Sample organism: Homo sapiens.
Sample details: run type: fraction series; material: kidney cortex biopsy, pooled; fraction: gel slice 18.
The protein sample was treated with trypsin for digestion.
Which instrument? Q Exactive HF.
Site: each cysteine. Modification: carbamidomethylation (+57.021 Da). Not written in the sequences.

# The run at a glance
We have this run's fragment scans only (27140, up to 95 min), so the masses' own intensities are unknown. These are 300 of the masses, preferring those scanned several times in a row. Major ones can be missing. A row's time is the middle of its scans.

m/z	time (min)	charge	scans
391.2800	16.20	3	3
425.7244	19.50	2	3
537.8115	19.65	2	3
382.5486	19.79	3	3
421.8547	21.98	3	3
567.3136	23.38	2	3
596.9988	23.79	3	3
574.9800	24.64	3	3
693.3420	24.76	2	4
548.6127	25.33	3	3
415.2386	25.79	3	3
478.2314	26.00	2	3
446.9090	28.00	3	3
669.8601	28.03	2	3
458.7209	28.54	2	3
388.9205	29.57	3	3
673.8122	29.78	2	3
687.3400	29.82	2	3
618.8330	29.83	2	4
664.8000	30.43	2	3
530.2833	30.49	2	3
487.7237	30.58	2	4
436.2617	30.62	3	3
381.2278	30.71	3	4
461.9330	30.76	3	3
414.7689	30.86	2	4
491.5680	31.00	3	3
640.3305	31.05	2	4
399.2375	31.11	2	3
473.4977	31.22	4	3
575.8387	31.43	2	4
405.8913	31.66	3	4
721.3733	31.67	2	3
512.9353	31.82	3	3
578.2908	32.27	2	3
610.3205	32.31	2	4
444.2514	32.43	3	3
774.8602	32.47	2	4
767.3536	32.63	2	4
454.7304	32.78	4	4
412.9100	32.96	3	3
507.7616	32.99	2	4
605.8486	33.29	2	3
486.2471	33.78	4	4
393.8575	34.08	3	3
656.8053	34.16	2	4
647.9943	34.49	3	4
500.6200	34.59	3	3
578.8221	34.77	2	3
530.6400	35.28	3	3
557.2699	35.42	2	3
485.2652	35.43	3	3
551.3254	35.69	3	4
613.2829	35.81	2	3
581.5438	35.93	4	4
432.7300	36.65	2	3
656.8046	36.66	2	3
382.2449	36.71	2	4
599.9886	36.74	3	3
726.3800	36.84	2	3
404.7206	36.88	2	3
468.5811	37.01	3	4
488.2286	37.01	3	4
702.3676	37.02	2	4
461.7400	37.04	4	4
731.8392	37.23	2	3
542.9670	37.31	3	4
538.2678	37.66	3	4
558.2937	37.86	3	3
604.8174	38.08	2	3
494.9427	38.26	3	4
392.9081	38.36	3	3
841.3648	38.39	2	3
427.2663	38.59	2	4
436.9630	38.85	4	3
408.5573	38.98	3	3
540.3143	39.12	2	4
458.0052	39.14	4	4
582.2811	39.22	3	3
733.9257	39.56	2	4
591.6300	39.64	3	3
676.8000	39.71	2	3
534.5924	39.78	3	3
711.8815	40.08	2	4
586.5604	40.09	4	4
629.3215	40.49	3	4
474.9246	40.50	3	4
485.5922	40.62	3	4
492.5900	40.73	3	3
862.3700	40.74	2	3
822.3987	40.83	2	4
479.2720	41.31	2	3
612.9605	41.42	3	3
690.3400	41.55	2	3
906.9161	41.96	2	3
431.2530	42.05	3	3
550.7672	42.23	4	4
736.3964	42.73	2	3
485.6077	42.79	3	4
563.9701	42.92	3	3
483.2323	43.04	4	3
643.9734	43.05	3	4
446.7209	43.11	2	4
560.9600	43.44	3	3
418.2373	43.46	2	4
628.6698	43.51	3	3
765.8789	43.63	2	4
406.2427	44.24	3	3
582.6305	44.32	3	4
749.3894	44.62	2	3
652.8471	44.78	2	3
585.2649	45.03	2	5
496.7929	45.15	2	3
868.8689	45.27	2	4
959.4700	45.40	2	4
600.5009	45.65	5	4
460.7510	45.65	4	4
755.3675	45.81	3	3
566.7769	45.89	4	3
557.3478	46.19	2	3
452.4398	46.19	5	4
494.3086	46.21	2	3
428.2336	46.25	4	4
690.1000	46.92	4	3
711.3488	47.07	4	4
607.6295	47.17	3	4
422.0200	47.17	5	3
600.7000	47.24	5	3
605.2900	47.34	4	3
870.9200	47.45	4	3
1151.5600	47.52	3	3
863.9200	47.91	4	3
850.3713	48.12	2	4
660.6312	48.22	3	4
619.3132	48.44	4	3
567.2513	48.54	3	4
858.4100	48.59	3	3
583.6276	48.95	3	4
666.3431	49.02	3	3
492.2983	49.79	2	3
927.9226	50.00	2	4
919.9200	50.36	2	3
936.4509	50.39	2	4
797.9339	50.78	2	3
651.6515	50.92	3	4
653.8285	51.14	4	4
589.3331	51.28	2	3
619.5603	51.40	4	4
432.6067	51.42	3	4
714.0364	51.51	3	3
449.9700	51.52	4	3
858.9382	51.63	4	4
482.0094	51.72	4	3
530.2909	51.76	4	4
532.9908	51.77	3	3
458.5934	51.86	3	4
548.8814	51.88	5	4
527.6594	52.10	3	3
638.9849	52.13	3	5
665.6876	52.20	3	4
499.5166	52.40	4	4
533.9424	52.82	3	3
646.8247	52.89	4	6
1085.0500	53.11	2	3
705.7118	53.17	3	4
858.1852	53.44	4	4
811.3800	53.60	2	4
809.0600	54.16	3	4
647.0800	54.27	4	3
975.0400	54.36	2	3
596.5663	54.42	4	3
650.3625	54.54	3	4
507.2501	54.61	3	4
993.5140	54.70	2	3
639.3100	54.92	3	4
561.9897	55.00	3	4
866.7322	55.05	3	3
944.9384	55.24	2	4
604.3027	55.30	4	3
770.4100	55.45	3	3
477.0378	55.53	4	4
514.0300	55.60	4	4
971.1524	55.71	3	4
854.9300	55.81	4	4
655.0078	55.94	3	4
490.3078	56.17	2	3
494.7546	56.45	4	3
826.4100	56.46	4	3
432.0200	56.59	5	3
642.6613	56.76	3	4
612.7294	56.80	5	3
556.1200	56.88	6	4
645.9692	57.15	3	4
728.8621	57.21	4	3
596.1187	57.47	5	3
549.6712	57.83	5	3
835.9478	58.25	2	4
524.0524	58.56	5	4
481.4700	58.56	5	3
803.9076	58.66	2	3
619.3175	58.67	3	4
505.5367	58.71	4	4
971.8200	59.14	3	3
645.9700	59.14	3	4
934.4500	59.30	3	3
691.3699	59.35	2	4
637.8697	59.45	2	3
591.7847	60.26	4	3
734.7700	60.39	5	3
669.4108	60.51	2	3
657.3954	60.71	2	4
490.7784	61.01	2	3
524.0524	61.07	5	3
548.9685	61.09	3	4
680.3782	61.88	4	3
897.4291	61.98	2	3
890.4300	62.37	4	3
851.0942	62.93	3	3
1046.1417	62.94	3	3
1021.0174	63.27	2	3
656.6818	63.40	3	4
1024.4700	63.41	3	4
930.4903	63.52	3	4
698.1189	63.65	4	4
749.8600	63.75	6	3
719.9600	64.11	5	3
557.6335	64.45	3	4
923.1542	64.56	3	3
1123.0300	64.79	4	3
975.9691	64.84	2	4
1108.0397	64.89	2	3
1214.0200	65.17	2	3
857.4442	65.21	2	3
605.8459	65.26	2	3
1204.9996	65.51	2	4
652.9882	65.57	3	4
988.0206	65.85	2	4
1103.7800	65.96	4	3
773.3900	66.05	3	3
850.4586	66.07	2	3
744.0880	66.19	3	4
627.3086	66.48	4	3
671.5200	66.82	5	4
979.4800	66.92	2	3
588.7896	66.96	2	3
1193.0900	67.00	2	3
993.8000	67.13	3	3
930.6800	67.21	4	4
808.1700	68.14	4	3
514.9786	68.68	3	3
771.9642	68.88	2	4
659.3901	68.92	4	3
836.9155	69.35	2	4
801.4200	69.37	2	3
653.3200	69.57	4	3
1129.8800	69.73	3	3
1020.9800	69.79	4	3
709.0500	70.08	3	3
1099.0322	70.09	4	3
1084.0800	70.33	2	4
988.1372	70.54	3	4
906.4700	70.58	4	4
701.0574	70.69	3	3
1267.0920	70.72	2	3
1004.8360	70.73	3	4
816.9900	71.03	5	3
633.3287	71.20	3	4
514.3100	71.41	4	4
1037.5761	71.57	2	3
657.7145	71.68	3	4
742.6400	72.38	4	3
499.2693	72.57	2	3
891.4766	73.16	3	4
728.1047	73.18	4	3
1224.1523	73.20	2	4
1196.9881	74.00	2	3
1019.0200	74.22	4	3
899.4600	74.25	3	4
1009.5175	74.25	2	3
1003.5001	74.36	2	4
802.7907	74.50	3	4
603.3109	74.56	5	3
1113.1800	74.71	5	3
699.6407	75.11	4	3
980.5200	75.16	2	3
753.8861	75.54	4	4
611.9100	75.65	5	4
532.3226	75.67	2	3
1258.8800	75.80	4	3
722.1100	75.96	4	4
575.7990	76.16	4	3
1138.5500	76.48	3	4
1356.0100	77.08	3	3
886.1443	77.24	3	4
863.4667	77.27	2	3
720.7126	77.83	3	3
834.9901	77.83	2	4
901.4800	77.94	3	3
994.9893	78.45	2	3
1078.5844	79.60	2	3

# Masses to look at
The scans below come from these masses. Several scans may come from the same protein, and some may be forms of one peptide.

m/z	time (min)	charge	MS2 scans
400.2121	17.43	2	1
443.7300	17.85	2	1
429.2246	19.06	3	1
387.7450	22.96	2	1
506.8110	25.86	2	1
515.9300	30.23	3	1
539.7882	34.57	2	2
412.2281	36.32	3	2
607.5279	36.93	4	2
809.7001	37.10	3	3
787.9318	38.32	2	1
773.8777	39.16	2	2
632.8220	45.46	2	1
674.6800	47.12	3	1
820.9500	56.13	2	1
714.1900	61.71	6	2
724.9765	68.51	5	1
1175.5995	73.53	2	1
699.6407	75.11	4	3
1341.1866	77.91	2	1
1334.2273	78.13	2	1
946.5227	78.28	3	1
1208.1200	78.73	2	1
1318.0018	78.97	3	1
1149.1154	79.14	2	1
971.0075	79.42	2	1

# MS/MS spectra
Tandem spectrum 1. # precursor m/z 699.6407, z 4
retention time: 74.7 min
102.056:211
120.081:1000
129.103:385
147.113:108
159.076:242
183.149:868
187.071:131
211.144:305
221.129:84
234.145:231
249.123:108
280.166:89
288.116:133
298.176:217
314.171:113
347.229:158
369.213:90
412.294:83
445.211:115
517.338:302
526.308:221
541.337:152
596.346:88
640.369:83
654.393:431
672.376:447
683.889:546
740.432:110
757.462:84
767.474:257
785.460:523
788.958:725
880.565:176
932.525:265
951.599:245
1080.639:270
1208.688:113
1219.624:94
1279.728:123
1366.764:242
Ion assignments: [(147.113, "y1"), (234.145, "y2"), (347.229, "y3"), (517.338, "y5"), (654.393, "y6"), (767.474, "y7"), (880.565, "y8"), (951.599, "y9"), (1080.639, "y10"), (1208.688, "y11"), (1279.728, "y12"), (640.369, "y12++"), (1366.764, "y13"), (683.889, "y13++"), (740.432, "y14++"), (788.958, "y15++"), (526.308, "y15+++"), (412.294, "b4"), (541.337, "b5"), (672.376, "b6"), (785.460, "b7"), (932.525, "b8"), (1219.624, "b11"), (129.103, "y1-H2O"), (596.346, "y11-NH3++"), (211.144, "b2-NH3"), (757.462, "a7"), (159.076, "internal TG"), (187.071, "internal GE"), (221.129, "internal FT-CO"), (249.123, "internal FT"), (280.166, "internal PIS-H2O"), (298.176, "internal PIS"), (314.171, "internal ALE"), (369.213, "internal PISA"), (445.211, "internal ALEM"), (102.056, "imm. E"), (120.081, "imm. F")]
Match: KVALEMLFTGEPISAQEALLHGLLSK
Confidence: confident, 99%

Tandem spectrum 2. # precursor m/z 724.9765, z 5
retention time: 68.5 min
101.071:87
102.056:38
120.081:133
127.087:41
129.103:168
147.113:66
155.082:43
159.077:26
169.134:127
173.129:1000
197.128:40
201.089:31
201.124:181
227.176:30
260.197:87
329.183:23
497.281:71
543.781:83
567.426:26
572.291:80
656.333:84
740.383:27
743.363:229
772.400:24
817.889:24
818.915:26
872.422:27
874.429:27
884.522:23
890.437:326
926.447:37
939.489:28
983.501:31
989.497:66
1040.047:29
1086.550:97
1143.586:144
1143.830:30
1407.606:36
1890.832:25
Ion assignments: [(147.113, "y1"), (260.197, "y2"), (656.333, "y6"), (743.363, "y7"), (890.437, "y8"), (989.497, "y9"), (1086.550, "y10"), (543.781, "y10++"), (1143.586, "y11"), (572.291, "y11++"), (772.400, "y15++"), (201.124, "b2"), (329.183, "b3"), (926.447, "b17++"), (129.103, "y1-H2O"), (872.422, "y8-H2O"), (740.383, "b7-NH3"), (173.129, "a2"), (127.087, "internal GP-CO"), (155.082, "internal GP"), (159.077, "internal SA"), (169.134, "internal PV-CO"), (197.128, "internal PV"), (227.176, "internal IL"), (101.071, "imm. Q"), (102.056, "imm. E"), (120.081, "imm. F")]
Match: SLQSDILHDADSNDLKVIIISAEGPVFSSGHDLK
Confidence: fairly confident, 90%

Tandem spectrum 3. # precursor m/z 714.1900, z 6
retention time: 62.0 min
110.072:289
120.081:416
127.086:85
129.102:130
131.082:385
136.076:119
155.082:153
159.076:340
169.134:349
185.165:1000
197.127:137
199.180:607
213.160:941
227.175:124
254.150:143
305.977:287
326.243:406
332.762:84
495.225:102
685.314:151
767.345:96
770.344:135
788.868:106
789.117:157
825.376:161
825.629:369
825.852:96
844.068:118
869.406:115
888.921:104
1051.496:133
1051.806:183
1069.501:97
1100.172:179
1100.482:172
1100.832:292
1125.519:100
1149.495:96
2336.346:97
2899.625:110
Ion assignments: [(495.225, "y4"), (770.344, "y6"), (869.406, "y7"), (1069.501, "y9"), (685.314, "y11++"), (1100.172, "y28+++"), (213.160, "b2"), (326.243, "b3"), (129.102, "y1-H2O"), (1051.496, "y9-H2O"), (185.165, "a2"), (127.086, "internal GP-CO"), (131.082, "internal SA-CO"), (155.082, "internal GP"), (159.076, "internal SA"), (169.134, "internal PV-CO"), (197.127, "internal PV"), (199.180, "internal II-CO"), (227.175, "internal II"), (254.150, "internal GPV"), (110.072, "imm. H"), (120.081, "imm. F"), (136.076, "imm. Y")]
Match: VIIISAEGPVFSSGHDLKELTEEQGRDYHAEVFQTCSK picked at isotope +3
Confidence: tentative, 60%
Competing matches: something else - tentative, 40%

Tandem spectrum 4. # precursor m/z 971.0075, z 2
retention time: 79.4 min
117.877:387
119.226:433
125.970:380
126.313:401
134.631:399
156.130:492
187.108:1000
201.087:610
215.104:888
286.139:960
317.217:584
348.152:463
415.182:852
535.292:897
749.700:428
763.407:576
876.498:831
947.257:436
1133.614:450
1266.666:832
Ion assignments: [(317.217, "y3"), (535.292, "y5"), (763.407, "y7"), (876.498, "y8"), (1266.666, "y11"), (215.104, "b2"), (286.139, "b3"), (415.182, "b4"), (187.108, "a2"), (201.087, "internal AE")]
Match: DVAEFLYQVLIDSMGLK
Confidence: confident, 99%

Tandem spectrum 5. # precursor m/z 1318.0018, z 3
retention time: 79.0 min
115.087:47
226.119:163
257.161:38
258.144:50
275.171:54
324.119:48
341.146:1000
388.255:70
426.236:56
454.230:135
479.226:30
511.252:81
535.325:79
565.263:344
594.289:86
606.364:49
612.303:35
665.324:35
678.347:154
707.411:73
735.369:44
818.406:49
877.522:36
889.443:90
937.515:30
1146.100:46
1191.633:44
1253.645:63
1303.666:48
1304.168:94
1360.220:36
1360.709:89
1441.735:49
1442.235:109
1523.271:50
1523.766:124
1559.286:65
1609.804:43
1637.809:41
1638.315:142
Ion assignments: [(275.171, "y2"), (388.255, "y3"), (535.325, "y4"), (606.364, "y5"), (707.411, "y6"), (877.522, "y8"), (1191.633, "y11"), (937.515, "y17++"), (1303.666, "y24++"), (1360.220, "y25++"), (1441.735, "y26++"), (1523.271, "y27++"), (1637.809, "y30++"), (565.263, "b5"), (678.347, "b6"), (735.369, "b7"), (257.161, "y2-H2O"), (258.144, "y2-NH3"), (818.406, "b8-H2O"), (889.443, "b9-H2O"), (341.146, "internal PQD"), (454.230, "internal LPQD"), (511.252, "internal AYYL"), (612.303, "internal PQDLGT"), (1304.168, "y24++ iso1"), (1442.235, "y26++ iso1"), (1523.766, "y27++ iso1"), (1638.315, "y30++ iso1")]
Match: [Gln->pyro-Glu]-QLPQDLGTAYYLTSQAMVDNLALRDGQEGITAFLQK
Confidence: fairly confident, 90%

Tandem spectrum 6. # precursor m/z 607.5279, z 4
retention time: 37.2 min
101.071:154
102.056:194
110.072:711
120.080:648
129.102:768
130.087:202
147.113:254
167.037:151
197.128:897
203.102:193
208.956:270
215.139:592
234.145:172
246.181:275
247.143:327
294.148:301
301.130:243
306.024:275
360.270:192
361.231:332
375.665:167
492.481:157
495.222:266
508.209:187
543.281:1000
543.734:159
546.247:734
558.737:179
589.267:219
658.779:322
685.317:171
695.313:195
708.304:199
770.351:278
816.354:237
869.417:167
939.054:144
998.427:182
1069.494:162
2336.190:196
Ion assignments: [(147.113, "y1"), (234.145, "y2"), (495.222, "y4"), (770.351, "y6"), (869.417, "y7"), (1069.494, "y9"), (685.317, "y11++"), (695.313, "y17+++"), (129.102, "y1-H2O"), (130.087, "y1-NH3"), (102.056, "a1"), (215.139, "a2"), (101.071, "imm. Q"), (110.072, "imm. H"), (120.080, "imm. F")]
Match: ELTEEQGRDYHAEVFQTCSK
Confidence: fairly confident, 90%

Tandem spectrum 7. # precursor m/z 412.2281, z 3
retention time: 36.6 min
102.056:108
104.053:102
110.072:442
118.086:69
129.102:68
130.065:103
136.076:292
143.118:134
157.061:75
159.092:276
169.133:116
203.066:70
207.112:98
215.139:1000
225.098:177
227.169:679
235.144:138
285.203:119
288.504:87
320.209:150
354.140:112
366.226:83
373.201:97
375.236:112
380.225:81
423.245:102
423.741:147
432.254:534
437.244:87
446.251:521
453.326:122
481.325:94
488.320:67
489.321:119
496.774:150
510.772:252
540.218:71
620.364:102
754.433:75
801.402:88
Ion assignments: [(118.086, "y1"), (215.139, "y2"), (285.203, "b2"), (481.325, "b4"), (754.433, "b6"), (446.251, "b7++"), (510.772, "b8++"), (437.244, "b7-H2O++"), (453.326, "a4"), (225.098, "internal SH"), (354.140, "internal SHE"), (540.218, "internal WSHE"), (102.056, "imm. E"), (110.072, "imm. H"), (159.092, "imm. W")]
Match: RKPVWSHEPV
Confidence: confident, 99%

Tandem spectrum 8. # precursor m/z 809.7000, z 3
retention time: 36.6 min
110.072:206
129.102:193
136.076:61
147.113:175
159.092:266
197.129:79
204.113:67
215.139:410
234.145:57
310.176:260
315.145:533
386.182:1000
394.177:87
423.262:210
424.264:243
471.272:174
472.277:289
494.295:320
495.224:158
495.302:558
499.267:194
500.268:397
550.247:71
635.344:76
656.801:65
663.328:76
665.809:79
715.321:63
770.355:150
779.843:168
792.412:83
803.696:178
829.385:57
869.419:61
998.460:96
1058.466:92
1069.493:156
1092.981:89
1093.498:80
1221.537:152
The same neutral mass as scan 6, in a different charge state. Recurring here: that scan's y1, y2, y4, y6, y7 and y9.
Ion assignments: [(147.113, "y1"), (234.145, "y2"), (394.177, "y3"), (495.224, "y4"), (770.355, "y6"), (869.419, "y7"), (998.460, "y8"), (1069.493, "y9"), (1092.981, "y18++"), (1058.466, "b9"), (1221.537, "b10"), (715.321, "b12++"), (779.843, "b13++"), (829.385, "b14++"), (129.102, "y1-H2O"), (215.139, "a2"), (803.696, "precursor-H2O+++"), (110.072, "imm. H"), (136.076, "imm. Y")]
Match: ELTEEQGRDYHAEVFQTCSK
Confidence: confident, 99%

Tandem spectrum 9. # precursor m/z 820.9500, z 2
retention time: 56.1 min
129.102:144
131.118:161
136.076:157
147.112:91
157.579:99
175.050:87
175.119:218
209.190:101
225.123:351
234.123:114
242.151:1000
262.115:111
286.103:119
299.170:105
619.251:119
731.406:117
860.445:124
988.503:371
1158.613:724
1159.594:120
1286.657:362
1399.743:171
Ion assignments: [(175.119, "y1"), (731.406, "y7"), (860.445, "y8"), (988.503, "y9"), (1158.613, "y11"), (1286.657, "y12"), (1399.743, "y13"), (242.151, "b2"), (225.123, "b2-NH3"), (299.170, "internal IQG")]
Match: LQIQGLQESLGEGIR
Confidence: confident, 99%

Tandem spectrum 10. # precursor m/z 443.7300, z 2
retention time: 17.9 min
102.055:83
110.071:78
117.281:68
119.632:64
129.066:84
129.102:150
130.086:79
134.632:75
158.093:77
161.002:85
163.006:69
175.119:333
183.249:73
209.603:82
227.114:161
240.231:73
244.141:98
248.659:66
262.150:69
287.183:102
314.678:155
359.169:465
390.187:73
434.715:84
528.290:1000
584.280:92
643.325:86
Ion assignments: [(175.119, "y1"), (528.290, "y6"), (244.141, "b2"), (359.169, "b3"), (584.280, "b6"), (158.093, "y1-NH3"), (227.114, "b2-NH3"), (129.066, "internal AG")]
Match: SRDPAGAGR
Confidence: confident, 98%

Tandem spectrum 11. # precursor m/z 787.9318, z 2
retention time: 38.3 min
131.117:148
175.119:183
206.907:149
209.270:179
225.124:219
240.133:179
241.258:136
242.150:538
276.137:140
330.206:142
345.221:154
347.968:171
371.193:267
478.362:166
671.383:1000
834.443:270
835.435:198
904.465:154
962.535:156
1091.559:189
Ion assignments: [(175.119, "y1"), (671.383, "y6"), (834.443, "y7"), (962.535, "y8"), (242.150, "b2"), (371.193, "b3"), (904.465, "b7"), (225.124, "b2-NH3")]
Match: LQELEKYPGIQTR
Confidence: confident, 99%

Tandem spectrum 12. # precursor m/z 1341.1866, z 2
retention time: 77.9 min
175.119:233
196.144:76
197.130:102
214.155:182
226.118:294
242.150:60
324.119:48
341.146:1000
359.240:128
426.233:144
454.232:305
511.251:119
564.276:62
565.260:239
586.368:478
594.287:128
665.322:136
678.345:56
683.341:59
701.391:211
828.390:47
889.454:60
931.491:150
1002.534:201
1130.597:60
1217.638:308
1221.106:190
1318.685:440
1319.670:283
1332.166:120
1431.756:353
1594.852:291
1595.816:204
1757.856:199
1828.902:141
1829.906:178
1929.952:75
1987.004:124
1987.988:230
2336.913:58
Ion assignments: [(175.119, "y1"), (359.240, "y3"), (586.368, "y5"), (701.391, "y6"), (931.491, "y8"), (1002.534, "y9"), (1130.597, "y10"), (1217.638, "y11"), (1318.685, "y12"), (1431.756, "y13"), (1594.852, "y14"), (1757.856, "y15"), (1828.902, "y16"), (1929.952, "y17"), (1987.004, "y18"), (242.150, "b2"), (564.276, "b5-H2O"), (565.260, "b5-NH3"), (678.345, "b6-NH3"), (214.155, "a2"), (1332.166, "precursor-H2O++"), (226.118, "internal PQ"), (341.146, "internal PQD"), (454.232, "internal LPQD"), (511.251, "internal AYYL"), (1829.906, "y16 iso1")]
Match: QLPQDLGTAYYLTSQAMVDNLALR
Confidence: confident, 99%

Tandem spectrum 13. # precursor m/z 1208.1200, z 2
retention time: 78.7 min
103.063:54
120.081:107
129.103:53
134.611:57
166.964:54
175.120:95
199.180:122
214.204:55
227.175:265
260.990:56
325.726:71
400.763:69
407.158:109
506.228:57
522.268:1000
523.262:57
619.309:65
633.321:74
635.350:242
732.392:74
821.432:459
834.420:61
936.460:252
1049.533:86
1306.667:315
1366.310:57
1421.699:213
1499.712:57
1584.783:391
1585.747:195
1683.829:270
Ion assignments: [(175.120, "y1"), (522.268, "y4"), (635.350, "y5"), (821.432, "y6"), (936.460, "y7"), (1049.533, "y8"), (1306.667, "y11"), (1421.699, "y12"), (1584.783, "y13"), (1683.829, "y14"), (227.175, "b2"), (633.321, "b6"), (732.392, "b7"), (199.180, "a2"), (407.158, "internal FSGD"), (120.081, "imm. F")]
Match: ILFSGDVVYDGSLIDWLPYSR
Confidence: confident, 99%

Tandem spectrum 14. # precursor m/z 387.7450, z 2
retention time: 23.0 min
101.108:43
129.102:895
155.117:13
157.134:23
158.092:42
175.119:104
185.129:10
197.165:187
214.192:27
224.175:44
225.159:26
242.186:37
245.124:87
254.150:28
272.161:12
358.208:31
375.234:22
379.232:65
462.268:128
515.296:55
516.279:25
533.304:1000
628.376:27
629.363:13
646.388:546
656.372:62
Ion assignments: [(175.119, "y1"), (375.234, "y3"), (462.268, "y4"), (533.304, "y5"), (646.388, "y6"), (242.186, "b2"), (158.092, "y1-NH3"), (245.124, "y2-NH3"), (358.208, "y3-NH3"), (515.296, "y5-H2O"), (516.279, "y5-NH3"), (628.376, "y6-H2O"), (629.363, "y6-NH3"), (224.175, "b2-H2O"), (225.159, "b2-NH3"), (101.108, "a1"), (214.192, "a2"), (379.232, "precursor-NH3++"), (157.134, "internal IA-CO"), (185.129, "internal IA"), (254.150, "internal IAS-H2O"), (272.161, "internal IAS")]
Match: KIASLSR
Confidence: confident, 99%

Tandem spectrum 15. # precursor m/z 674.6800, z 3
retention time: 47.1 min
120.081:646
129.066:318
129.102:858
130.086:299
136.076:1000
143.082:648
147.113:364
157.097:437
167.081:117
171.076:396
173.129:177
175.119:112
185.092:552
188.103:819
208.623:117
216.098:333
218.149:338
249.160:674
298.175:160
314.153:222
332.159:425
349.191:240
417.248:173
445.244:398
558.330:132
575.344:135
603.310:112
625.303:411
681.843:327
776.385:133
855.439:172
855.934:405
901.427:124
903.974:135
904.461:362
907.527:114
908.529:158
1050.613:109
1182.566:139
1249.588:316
Ion assignments: [(147.113, "y1"), (218.149, "y2"), (349.191, "y3"), (776.385, "y7"), (1249.588, "y11"), (625.303, "y11++"), (681.843, "y12++"), (855.439, "y15++"), (903.974, "y16++"), (216.098, "b2"), (129.102, "y1-H2O"), (130.086, "y1-NH3"), (332.159, "y3-NH3"), (188.103, "a2"), (445.244, "internal PSFL"), (558.330, "internal PSFLI"), (120.081, "imm. F")]
Match: NTPSFLIACNKQDIAMAK
Confidence: fairly confident, 90%

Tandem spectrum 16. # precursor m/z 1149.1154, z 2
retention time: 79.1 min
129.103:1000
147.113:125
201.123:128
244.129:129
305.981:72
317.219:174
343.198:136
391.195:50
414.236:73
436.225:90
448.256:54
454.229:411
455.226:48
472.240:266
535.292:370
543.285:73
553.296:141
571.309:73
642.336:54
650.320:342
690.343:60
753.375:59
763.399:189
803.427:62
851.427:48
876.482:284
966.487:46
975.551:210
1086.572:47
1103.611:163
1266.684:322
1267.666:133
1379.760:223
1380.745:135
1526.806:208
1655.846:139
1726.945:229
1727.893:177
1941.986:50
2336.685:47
Compared with scan 4, this peptide measures about 356.22 Da heavier. Recurring here: that scan's y3, y5, y7, y8 and y11. Shifted by that mass: that scan's b2 to 571.309 (b5 here).
Ion assignments: [(147.113, "y1"), (317.219, "y3"), (448.256, "y4"), (535.292, "y5"), (650.320, "y6"), (763.399, "y7"), (876.482, "y8"), (975.551, "y9"), (1103.611, "y10"), (1266.684, "y11"), (1379.760, "y12"), (1526.806, "y13"), (1655.846, "y14"), (472.240, "b4"), (571.309, "b5"), (642.336, "b6"), (129.103, "y1-H2O"), (1086.572, "y10-NH3"), (454.229, "b4-H2O"), (553.296, "b5-H2O"), (753.375, "b7-H2O"), (201.123, "a2"), (244.129, "internal KD"), (343.198, "internal VKD"), (391.195, "internal YQV"), (414.236, "internal KDVA")]
Match: EVKDVAEFLYQVLIDSMGLK
Confidence: fairly confident, 90%

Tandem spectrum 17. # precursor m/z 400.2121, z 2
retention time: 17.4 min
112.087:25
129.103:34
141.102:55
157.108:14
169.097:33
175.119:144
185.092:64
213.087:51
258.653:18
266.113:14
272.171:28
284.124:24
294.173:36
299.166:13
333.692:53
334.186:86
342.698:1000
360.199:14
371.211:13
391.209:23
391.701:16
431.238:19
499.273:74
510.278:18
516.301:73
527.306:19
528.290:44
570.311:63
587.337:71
Ion assignments: [(175.119, "y1"), (516.301, "y5"), (258.653, "y5++"), (587.337, "y6"), (294.173, "y6++"), (342.698, "y7++"), (213.087, "b2"), (284.124, "b3"), (157.108, "y1-H2O"), (371.211, "y3-NH3"), (499.273, "y5-NH3"), (570.311, "y6-NH3"), (334.186, "y7-NH3++"), (266.113, "b3-H2O"), (185.092, "a2"), (391.209, "precursor-H2O++"), (391.701, "precursor-NH3++"), (141.102, "internal PA-CO"), (169.097, "internal PA"), (510.278, "internal PAGAGR"), (112.087, "imm. R-NH3")]
Match: DPAGAGRR
Confidence: confident, 98%

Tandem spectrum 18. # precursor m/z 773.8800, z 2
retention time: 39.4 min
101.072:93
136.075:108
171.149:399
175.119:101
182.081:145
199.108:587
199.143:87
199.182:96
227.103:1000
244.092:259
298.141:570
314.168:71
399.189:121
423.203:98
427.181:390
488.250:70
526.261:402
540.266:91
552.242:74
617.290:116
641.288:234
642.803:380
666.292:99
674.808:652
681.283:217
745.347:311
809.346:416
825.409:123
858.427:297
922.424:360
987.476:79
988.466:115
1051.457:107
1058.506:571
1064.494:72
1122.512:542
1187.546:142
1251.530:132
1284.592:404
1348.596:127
Ion assignments: [(175.119, "y1"), (423.203, "y3"), (552.242, "y4"), (681.283, "y5"), (809.346, "y6"), (922.424, "y7"), (1051.457, "y8"), (1122.512, "y9"), (1251.530, "y10"), (1348.596, "y11"), (674.808, "y11++"), (199.143, "b2"), (617.290, "y5-CH4SO"), (745.347, "y6-CH4SO"), (858.427, "y7-CH4SO"), (987.476, "y8-CH4SO"), (1058.506, "y9-CH4SO"), (1187.546, "y10-CH4SO"), (642.803, "y11-CH4SO++"), (666.292, "y11-NH3++"), (171.149, "a2"), (298.141, "internal PEA"), (314.168, "internal AEL"), (427.181, "internal PEAE"), (540.266, "internal PEAEL"), (101.072, "imm. Q")]
Match: VVPEAELQEETM[Oxidation]R
Confidence: fairly confident, 90%

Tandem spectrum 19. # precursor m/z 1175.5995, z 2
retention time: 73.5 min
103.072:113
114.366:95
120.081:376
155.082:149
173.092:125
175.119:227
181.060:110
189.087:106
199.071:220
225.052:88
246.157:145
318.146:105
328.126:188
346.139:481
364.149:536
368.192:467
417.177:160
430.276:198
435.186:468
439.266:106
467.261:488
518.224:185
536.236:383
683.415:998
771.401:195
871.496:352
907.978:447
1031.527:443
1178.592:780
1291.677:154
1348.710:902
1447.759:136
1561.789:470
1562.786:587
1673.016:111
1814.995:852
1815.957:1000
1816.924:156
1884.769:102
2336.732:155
Ion assignments: [(175.119, "y1"), (246.157, "y2"), (430.276, "y4"), (683.415, "y7"), (871.496, "y9"), (1031.527, "y10"), (1178.592, "y11"), (1291.677, "y12"), (1348.710, "y13"), (1447.759, "y14"), (907.978, "y18++"), (364.149, "b3"), (435.186, "b4"), (536.236, "b5"), (199.071, "b2-H2O"), (346.139, "b3-H2O"), (417.177, "b4-H2O"), (518.224, "b5-H2O"), (189.087, "a2"), (155.082, "internal PG"), (173.092, "internal AT"), (368.192, "internal PGVN"), (467.261, "internal PGVNV"), (120.081, "imm. F")]
Match: [Acetyl]-SSFATPGVNVGLFCSTPGVALAR
Confidence: fairly confident, 90%

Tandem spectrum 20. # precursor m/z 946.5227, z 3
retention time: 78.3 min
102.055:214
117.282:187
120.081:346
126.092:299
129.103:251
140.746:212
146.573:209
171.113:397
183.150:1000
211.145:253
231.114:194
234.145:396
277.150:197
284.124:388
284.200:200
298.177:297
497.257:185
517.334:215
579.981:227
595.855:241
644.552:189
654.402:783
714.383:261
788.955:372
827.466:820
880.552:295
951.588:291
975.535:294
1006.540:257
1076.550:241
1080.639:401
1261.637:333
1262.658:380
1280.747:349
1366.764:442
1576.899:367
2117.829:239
Ion assignments: [(234.145, "y2"), (517.334, "y5"), (654.402, "y6"), (880.552, "y8"), (951.588, "y9"), (1080.639, "y10"), (1366.764, "y13"), (1576.899, "y15"), (788.955, "y15++"), (171.113, "b1"), (714.383, "b6"), (827.466, "b7"), (1261.637, "b11"), (129.103, "y1-H2O"), (595.855, "y11-H2O++"), (183.150, "internal PI-CO"), (211.145, "internal PI"), (284.124, "internal GEP"), (298.177, "internal PIS"), (102.055, "imm. E"), (120.081, "imm. F")]
Match: [Acetyl]-KVALEMLFTGEPISAQEALLHGLLSK
Confidence: tentative, 40%
Competing matches: something else - tentative, 60%

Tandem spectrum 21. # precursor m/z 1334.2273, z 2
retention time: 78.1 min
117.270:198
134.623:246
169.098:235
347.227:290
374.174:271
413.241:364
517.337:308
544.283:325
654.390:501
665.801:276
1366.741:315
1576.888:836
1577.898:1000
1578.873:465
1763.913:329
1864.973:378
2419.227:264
Compared with scan 1, this peptide measures about 128.09 Da lighter. Shared peaks include scan 1's y3, y5 and y6. Moved by the same mass: that scan's b5 to 413.241 (b4 here), b6 to 544.283 (b5 here).
Ion assignments: [(347.227, "y3"), (517.337, "y5"), (654.390, "y6"), (1576.888, "y15"), (413.241, "b4"), (544.283, "b5"), (374.174, "internal LEM"), (1577.898, "y15 iso1")]
Match: VALEMLFTGEPISAQEALLHGLLSK
Confidence: fairly confident, 90%

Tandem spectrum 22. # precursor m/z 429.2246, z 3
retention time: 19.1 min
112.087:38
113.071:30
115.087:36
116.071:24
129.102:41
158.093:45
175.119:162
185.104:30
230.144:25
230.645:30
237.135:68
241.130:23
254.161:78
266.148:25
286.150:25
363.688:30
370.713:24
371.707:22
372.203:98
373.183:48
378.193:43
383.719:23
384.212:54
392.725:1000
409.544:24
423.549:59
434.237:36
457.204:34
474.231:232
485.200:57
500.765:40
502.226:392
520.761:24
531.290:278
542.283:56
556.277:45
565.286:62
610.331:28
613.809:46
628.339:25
Ion assignments: [(175.119, "y1"), (434.237, "y4"), (531.290, "y5"), (266.148, "y5++"), (392.725, "y7++"), (500.765, "y9++"), (565.286, "y10++"), (286.150, "b2"), (373.183, "b3"), (502.226, "b4"), (378.193, "b6++"), (520.761, "b9++"), (556.277, "b10++"), (158.093, "y1-NH3"), (383.719, "y7-H2O++"), (384.212, "y7-NH3++"), (485.200, "b4-NH3"), (474.231, "a4"), (423.549, "precursor-NH3+++"), (254.161, "internal PR"), (610.331, "internal PRPTSA"), (112.087, "imm. R-NH3")]
Match: RESEPRPTSAR
Confidence: confident, 99%

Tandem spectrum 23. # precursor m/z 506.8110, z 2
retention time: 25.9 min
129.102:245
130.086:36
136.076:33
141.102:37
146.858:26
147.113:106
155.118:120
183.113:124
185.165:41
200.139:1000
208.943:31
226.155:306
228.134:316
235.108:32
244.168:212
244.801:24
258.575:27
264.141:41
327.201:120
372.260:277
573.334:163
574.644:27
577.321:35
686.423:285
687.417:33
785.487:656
Ion assignments: [(147.113, "y1"), (372.260, "y3"), (573.334, "y5"), (686.423, "y6"), (785.487, "y7"), (228.134, "b2"), (327.201, "b3"), (129.102, "y1-H2O"), (130.086, "y1-NH3"), (200.139, "a2"), (226.155, "internal PK")]
Match: NIVLSNPKK
Confidence: confident, 99%

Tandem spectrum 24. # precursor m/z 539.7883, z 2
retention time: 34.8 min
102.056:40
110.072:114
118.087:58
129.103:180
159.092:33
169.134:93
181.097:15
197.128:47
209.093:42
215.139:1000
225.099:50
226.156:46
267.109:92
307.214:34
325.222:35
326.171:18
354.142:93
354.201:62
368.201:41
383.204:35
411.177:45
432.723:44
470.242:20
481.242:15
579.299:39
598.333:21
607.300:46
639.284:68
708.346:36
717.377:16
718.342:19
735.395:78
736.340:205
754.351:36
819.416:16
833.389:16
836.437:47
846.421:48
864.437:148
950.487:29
Compared with scan 7, the neutral mass is about 156.10 Da lighter. Shared peaks include that scan's y1 and y2. Shifted by that mass, divided by the ion's charge: scan 7's b4 to 325.222 (b3 here), b6 to 598.333 (b5 here), b7++ to 368.201 (b6++ here), b8++ to 432.723 (b7++ here).
Ion assignments: [(118.087, "y1"), (215.139, "y2"), (481.242, "y4"), (754.351, "y6"), (226.156, "b2"), (325.222, "b3"), (598.333, "b5"), (735.395, "b6"), (368.201, "b6++"), (864.437, "b7"), (432.723, "b7++"), (197.128, "y2-H2O"), (326.171, "y3-H2O"), (736.340, "y6-H2O"), (307.214, "b3-H2O"), (717.377, "b6-H2O"), (846.421, "b7-H2O"), (225.099, "internal SH"), (267.109, "internal HE"), (354.142, "internal SHE"), (411.177, "internal WSH"), (470.242, "internal PVWS"), (607.300, "internal PVWSH"), (102.056, "imm. E"), (110.072, "imm. H"), (159.092, "imm. W")]
Match: KPVWSHEPV
Confidence: confident, 99%

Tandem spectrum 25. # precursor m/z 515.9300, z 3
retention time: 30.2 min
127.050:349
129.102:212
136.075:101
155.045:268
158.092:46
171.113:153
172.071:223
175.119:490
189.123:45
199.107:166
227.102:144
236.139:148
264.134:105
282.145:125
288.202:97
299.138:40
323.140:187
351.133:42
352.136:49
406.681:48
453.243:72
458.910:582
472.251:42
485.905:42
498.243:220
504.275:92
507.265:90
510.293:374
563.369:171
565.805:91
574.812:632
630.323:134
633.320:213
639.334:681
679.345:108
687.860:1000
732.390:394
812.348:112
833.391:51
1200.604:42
Ion assignments: [(175.119, "y1"), (563.369, "y4"), (510.293, "y8++"), (574.812, "y9++"), (639.334, "y10++"), (687.860, "y11++"), (458.910, "y11+++"), (172.071, "b2"), (158.092, "y1-NH3"), (565.805, "y9-H2O++"), (630.323, "y10-H2O++"), (679.345, "y11-NH3++"), (155.045, "b2-NH3"), (199.107, "internal PE-CO"), (227.102, "internal PE")]
Match: GNPEEARNDFLKR
Confidence: confident, 99%

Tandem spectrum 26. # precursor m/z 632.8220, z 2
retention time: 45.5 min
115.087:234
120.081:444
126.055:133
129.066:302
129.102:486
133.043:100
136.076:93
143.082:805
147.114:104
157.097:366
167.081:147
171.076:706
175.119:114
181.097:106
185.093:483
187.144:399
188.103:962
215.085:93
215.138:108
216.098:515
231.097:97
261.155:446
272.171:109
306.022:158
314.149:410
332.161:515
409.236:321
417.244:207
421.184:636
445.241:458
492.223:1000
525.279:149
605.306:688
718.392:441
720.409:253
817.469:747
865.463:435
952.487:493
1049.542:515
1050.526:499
Relative to scan 15, the neutral mass is about 757.39 Da lighter. The peaks in common include that scan's b2 and y1. Shifted by that mass, divided by the ion's charge: scan 15's y16++ to 525.279 (y9++ here).
Ion assignments: [(147.114, "y1"), (261.155, "y2"), (421.184, "y3"), (492.223, "y4"), (605.306, "y5"), (718.392, "y6"), (865.463, "y7"), (952.487, "y8"), (1049.542, "y9"), (525.279, "y9++"), (216.098, "b2"), (129.102, "y1-H2O"), (188.103, "a2"), (157.097, "internal PS-CO"), (167.081, "internal PS-H2O"), (185.093, "internal PS"), (314.149, "internal PSF-H2O"), (332.161, "internal PSF"), (445.241, "internal PSFL"), (120.081, "imm. F"), (133.043, "imm. C(cam)")]
Match: NTPSFLIACNK
Confidence: confident, 99%

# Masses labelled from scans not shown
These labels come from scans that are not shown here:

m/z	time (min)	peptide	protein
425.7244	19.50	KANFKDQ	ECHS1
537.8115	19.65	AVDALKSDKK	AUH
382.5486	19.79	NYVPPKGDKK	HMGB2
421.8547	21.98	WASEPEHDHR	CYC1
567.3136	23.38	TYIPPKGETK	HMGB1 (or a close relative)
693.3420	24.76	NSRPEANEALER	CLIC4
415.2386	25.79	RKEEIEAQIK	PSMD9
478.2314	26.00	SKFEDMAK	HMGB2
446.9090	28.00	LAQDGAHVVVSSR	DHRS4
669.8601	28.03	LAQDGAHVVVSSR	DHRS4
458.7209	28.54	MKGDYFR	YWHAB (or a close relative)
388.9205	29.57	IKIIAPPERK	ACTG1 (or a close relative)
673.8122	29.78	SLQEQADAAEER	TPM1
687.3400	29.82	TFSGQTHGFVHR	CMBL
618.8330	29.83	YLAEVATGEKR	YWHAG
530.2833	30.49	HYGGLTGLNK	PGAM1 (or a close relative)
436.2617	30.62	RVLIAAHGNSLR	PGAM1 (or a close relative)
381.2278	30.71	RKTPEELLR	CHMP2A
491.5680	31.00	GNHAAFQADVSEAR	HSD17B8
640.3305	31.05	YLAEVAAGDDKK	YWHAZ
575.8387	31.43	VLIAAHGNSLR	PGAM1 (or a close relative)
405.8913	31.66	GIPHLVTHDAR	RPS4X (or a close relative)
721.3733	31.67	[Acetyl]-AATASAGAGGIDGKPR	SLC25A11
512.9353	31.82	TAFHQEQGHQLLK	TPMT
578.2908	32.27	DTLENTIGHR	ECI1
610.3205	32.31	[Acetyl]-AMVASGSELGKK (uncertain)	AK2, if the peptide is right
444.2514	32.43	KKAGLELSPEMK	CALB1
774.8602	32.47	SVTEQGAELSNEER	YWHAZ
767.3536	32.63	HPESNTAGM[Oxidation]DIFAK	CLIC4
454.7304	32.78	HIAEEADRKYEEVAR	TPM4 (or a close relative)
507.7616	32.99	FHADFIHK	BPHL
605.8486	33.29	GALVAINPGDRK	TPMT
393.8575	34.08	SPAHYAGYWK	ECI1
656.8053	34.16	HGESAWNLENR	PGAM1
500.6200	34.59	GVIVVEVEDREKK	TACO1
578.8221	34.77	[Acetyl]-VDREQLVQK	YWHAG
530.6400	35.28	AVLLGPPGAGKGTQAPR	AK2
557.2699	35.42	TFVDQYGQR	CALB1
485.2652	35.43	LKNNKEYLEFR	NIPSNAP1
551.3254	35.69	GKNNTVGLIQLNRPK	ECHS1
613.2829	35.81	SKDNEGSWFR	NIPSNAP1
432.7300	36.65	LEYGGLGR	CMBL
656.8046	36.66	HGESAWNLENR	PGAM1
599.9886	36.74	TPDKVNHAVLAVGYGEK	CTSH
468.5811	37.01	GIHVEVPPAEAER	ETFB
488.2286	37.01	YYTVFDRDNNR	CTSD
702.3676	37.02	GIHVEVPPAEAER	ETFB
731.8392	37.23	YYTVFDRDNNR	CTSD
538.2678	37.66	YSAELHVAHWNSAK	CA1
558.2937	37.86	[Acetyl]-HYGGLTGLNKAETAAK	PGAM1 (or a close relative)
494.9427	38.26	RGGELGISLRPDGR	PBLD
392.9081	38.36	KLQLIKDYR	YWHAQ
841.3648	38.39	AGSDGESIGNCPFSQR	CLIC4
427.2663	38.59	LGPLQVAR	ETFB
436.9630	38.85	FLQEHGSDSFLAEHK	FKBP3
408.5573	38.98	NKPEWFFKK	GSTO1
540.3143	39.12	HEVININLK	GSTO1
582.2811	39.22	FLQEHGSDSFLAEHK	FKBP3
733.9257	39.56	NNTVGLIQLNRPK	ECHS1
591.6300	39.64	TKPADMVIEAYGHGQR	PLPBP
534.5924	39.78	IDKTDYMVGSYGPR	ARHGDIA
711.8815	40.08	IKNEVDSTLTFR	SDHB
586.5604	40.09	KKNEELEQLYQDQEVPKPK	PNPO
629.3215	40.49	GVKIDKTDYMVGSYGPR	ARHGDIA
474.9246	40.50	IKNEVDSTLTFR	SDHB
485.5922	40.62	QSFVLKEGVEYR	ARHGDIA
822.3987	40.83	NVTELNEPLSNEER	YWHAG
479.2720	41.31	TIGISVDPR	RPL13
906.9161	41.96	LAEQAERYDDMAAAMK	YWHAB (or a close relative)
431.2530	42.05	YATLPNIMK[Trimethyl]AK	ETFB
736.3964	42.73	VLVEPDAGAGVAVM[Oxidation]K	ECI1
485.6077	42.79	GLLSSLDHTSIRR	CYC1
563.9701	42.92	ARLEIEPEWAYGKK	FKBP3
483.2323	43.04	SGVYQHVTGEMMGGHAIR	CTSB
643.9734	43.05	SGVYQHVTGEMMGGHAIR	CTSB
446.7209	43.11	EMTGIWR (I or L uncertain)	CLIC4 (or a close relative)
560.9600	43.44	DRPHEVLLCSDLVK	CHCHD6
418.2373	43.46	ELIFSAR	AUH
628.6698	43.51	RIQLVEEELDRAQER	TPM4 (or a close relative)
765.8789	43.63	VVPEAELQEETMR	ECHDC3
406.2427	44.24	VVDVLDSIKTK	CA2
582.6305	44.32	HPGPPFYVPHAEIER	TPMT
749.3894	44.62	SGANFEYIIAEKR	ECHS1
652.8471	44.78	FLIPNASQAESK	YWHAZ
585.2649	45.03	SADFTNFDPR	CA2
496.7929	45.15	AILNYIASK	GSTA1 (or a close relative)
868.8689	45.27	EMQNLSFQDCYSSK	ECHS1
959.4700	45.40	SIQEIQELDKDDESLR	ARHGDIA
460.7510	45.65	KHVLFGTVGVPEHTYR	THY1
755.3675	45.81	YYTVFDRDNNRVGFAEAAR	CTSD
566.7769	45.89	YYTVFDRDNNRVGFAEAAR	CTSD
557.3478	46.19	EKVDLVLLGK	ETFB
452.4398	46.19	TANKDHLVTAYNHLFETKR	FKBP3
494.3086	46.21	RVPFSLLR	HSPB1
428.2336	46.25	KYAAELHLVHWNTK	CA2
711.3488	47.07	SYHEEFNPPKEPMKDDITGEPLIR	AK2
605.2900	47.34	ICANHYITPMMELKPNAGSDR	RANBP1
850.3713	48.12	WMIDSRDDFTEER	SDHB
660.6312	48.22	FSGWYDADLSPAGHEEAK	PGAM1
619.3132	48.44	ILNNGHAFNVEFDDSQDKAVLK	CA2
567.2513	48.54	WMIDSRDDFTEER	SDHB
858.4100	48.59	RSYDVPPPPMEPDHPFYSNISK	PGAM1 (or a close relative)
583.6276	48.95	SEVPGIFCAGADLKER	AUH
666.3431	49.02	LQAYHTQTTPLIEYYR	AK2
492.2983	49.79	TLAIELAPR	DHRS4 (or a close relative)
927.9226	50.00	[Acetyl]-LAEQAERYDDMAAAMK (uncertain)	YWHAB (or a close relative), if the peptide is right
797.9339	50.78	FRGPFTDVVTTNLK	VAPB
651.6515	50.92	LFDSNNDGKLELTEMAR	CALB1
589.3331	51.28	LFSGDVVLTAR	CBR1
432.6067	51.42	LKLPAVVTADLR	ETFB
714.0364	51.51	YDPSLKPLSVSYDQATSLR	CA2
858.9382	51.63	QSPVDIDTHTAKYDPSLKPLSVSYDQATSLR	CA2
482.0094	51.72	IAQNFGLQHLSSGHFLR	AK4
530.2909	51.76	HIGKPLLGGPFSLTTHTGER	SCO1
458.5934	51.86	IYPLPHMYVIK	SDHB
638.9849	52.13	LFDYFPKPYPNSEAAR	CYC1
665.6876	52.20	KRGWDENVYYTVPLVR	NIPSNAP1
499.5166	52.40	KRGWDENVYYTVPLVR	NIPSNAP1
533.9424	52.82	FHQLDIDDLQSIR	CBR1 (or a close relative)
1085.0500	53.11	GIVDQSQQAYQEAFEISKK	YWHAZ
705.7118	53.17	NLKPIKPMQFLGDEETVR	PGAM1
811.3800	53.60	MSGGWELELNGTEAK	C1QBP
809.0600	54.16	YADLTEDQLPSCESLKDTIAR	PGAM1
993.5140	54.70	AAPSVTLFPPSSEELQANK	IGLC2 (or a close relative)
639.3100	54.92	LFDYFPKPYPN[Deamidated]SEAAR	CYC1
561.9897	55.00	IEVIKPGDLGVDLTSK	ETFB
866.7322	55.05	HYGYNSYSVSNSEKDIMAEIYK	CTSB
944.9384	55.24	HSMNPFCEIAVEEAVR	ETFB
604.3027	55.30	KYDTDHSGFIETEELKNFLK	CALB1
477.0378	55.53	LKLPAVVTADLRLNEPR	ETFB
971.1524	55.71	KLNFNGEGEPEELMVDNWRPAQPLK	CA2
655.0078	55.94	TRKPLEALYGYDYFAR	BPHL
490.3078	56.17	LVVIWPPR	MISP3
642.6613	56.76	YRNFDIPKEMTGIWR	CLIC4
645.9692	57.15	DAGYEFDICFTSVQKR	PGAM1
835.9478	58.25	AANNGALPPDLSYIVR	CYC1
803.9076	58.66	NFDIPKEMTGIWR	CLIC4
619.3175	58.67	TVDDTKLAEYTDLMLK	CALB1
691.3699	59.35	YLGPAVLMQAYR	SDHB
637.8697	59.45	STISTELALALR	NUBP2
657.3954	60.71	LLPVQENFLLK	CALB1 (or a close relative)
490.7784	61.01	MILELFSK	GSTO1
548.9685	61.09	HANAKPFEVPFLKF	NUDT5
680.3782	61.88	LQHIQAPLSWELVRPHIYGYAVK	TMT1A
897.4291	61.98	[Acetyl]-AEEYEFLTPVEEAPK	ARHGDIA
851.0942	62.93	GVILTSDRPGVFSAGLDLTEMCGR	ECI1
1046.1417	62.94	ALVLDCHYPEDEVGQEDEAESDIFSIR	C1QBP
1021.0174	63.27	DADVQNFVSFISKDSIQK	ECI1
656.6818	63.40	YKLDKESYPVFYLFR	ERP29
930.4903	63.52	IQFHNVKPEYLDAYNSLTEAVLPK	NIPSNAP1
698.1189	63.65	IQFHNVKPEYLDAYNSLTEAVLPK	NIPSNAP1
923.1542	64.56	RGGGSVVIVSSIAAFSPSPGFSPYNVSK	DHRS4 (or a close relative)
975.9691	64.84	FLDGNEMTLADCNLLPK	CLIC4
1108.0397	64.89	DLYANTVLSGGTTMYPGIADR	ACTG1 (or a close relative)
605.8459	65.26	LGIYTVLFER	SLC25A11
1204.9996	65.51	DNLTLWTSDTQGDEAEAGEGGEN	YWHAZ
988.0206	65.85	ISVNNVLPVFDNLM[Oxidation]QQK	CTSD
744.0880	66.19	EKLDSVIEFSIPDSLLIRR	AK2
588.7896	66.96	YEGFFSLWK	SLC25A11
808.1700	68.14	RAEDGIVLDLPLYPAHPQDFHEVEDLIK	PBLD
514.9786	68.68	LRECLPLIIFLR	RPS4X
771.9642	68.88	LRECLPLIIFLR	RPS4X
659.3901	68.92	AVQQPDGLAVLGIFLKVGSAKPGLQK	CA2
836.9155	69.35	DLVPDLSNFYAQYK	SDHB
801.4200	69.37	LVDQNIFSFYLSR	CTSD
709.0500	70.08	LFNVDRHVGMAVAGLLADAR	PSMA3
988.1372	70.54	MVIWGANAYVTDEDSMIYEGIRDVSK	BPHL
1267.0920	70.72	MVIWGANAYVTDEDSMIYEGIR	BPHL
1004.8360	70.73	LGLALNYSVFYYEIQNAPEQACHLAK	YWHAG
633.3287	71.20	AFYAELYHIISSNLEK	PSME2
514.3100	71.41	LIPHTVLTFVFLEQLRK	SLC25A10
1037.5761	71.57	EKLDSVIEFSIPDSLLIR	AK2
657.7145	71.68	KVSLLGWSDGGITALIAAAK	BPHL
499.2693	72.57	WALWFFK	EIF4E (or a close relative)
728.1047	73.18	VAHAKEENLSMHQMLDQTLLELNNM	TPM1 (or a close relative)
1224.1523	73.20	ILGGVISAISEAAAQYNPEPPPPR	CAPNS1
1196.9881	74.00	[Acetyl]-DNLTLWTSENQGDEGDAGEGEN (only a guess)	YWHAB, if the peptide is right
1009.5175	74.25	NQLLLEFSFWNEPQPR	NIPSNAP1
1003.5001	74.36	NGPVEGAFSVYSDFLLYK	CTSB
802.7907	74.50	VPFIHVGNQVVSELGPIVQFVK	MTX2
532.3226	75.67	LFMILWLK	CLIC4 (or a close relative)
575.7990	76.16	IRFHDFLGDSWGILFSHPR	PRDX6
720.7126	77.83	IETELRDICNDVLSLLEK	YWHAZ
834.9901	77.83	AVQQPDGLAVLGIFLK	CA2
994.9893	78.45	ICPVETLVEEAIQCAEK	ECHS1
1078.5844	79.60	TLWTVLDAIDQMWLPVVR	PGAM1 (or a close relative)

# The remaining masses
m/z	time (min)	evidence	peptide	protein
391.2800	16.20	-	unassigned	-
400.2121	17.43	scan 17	DPAGAGRR	ECHDC3
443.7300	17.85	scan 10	SRDPAGAGR	ECHDC3
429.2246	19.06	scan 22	RESEPRPTSAR	ECHDC3
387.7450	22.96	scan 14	KIASLSR	ECHDC3
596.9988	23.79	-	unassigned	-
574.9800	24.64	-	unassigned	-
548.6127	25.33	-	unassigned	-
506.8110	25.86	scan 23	NIVLSNPKK	ECHDC3
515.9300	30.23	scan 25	GNPEEARNDFLKR	BDH2
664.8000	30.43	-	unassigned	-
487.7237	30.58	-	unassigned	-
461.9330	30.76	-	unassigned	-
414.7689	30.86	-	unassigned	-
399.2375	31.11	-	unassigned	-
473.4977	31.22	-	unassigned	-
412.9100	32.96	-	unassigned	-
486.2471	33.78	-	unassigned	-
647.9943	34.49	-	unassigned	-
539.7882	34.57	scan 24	KPVWSHEPV	ECHDC3
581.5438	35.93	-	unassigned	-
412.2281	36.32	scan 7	RKPVWSHEPV	ECHDC3
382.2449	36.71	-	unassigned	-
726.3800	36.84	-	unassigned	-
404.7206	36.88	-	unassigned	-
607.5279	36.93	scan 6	ELTEEQGRDYHAEVFQTCSK	ECHDC3
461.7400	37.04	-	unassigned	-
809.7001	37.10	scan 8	ELTEEQGRDYHAEVFQTCSK	ECHDC3
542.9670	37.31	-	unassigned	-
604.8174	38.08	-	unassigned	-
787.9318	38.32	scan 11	LQELEKYPGIQTR	BDH2
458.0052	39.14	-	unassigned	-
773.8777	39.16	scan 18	VVPEAELQEETM[Oxidation]R	ECHDC3
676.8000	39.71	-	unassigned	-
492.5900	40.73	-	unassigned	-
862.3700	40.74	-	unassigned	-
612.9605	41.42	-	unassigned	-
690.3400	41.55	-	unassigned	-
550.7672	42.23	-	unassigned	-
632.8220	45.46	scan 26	NTPSFLIACNK	SRPRB
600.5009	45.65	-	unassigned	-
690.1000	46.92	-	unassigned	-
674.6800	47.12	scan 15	NTPSFLIACNKQDIAMAK	SRPRB
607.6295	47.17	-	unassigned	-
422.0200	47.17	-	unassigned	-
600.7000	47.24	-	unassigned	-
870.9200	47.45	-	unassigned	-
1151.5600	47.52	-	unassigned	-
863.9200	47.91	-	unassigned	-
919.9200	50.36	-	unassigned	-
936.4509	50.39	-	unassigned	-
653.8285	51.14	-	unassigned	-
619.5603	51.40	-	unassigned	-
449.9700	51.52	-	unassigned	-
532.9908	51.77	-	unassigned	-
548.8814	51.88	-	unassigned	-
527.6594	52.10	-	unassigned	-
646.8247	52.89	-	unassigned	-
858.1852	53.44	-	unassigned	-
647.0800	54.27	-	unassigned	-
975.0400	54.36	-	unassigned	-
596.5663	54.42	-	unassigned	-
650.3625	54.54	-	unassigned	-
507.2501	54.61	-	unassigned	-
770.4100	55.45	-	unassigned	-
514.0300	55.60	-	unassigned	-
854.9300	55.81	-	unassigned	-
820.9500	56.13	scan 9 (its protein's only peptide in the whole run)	LQIQGLQESLGEGIR	GLYATL1 (rests on one peptide)
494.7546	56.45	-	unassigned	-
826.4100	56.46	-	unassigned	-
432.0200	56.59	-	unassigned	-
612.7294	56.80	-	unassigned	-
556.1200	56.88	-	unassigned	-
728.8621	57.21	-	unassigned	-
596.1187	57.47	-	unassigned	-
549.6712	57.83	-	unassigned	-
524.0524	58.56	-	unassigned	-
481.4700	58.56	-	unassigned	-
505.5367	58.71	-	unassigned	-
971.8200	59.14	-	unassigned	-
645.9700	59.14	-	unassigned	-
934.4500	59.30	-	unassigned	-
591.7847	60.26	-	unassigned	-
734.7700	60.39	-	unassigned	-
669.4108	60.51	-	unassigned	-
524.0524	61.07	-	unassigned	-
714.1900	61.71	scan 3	VIIISAEGPVFSSGHDLKELTEEQGRDYHAEVFQTCSK picked at isotope +3 (uncertain)	ECHDC3, if the peptide is right
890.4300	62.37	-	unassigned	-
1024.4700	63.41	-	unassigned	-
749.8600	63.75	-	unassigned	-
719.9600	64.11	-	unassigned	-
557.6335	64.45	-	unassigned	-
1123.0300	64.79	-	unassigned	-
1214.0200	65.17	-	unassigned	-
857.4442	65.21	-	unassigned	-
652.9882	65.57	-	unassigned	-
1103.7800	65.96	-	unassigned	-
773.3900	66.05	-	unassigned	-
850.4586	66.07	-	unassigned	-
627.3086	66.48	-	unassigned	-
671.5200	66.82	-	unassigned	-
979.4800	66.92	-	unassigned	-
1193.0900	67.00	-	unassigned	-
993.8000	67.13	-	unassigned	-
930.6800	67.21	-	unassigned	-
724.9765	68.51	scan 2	SLQSDILHDADSNDLKVIIISAEGPVFSSGHDLK	ECHDC3
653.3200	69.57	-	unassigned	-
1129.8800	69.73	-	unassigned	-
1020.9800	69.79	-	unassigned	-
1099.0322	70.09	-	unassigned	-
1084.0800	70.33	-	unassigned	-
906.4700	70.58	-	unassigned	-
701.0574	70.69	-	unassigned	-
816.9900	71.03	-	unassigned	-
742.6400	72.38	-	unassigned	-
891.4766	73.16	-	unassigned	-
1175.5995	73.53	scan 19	[Acetyl]-SSFATPGVNVGLFCSTPGVALAR	ECHDC3
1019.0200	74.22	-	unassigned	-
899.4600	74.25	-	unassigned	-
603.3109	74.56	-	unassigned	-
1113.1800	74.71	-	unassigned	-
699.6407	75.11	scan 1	KVALEMLFTGEPISAQEALLHGLLSK	ECHDC3
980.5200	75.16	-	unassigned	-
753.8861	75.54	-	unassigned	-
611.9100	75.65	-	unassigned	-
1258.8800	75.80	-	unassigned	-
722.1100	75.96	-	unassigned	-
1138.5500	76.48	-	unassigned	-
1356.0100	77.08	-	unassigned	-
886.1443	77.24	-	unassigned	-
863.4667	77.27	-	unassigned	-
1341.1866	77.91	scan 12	QLPQDLGTAYYLTSQAMVDNLALR	ECHDC3
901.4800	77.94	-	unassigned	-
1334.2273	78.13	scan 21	VALEMLFTGEPISAQEALLHGLLSK	ECHDC3
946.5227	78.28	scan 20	[Acetyl]-KVALEMLFTGEPISAQEALLHGLLSK (only a guess)	ECHDC3, if the peptide is right
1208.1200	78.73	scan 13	ILFSGDVVYDGSLIDWLPYSR	MBLAC2
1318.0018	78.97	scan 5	[Gln->pyro-Glu]-QLPQDLGTAYYLTSQAMVDNLALRDGQEGITAFLQK	ECHDC3
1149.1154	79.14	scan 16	EVKDVAEFLYQVLIDSMGLK	SRPRB
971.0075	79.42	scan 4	DVAEFLYQVLIDSMGLK	SRPRB

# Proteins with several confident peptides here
- Scans 1, 2, 5, 6, 7, 8, 10, 12, 14, 17, 18, 19, 21, 22, 23 and 24: 15 peptides of Enoyl-CoA hydratase domain-containing protein 3, mitochondrial (ECHDC3, Q96DC8). These scans cover residues 32-51, 58-66, 77-130, 170-192, 197-235, 239-245 and 258-303 of its 303 residues. Scans 3 and 20 may belong here too.
- Scans 4, 15, 16 and 26: 4 peptides of Signal recognition particle receptor subunit beta (SRPRB, Q9Y5M8). These scans cover residues 151-188 of its 271 residues.
- Scans 11 and 25: 2 peptides of Dehydrogenase/reductase SDR family member 6 (BDH2, Q9BUT1). These scans cover residues 43-55 and 193-205 of its 245 residues.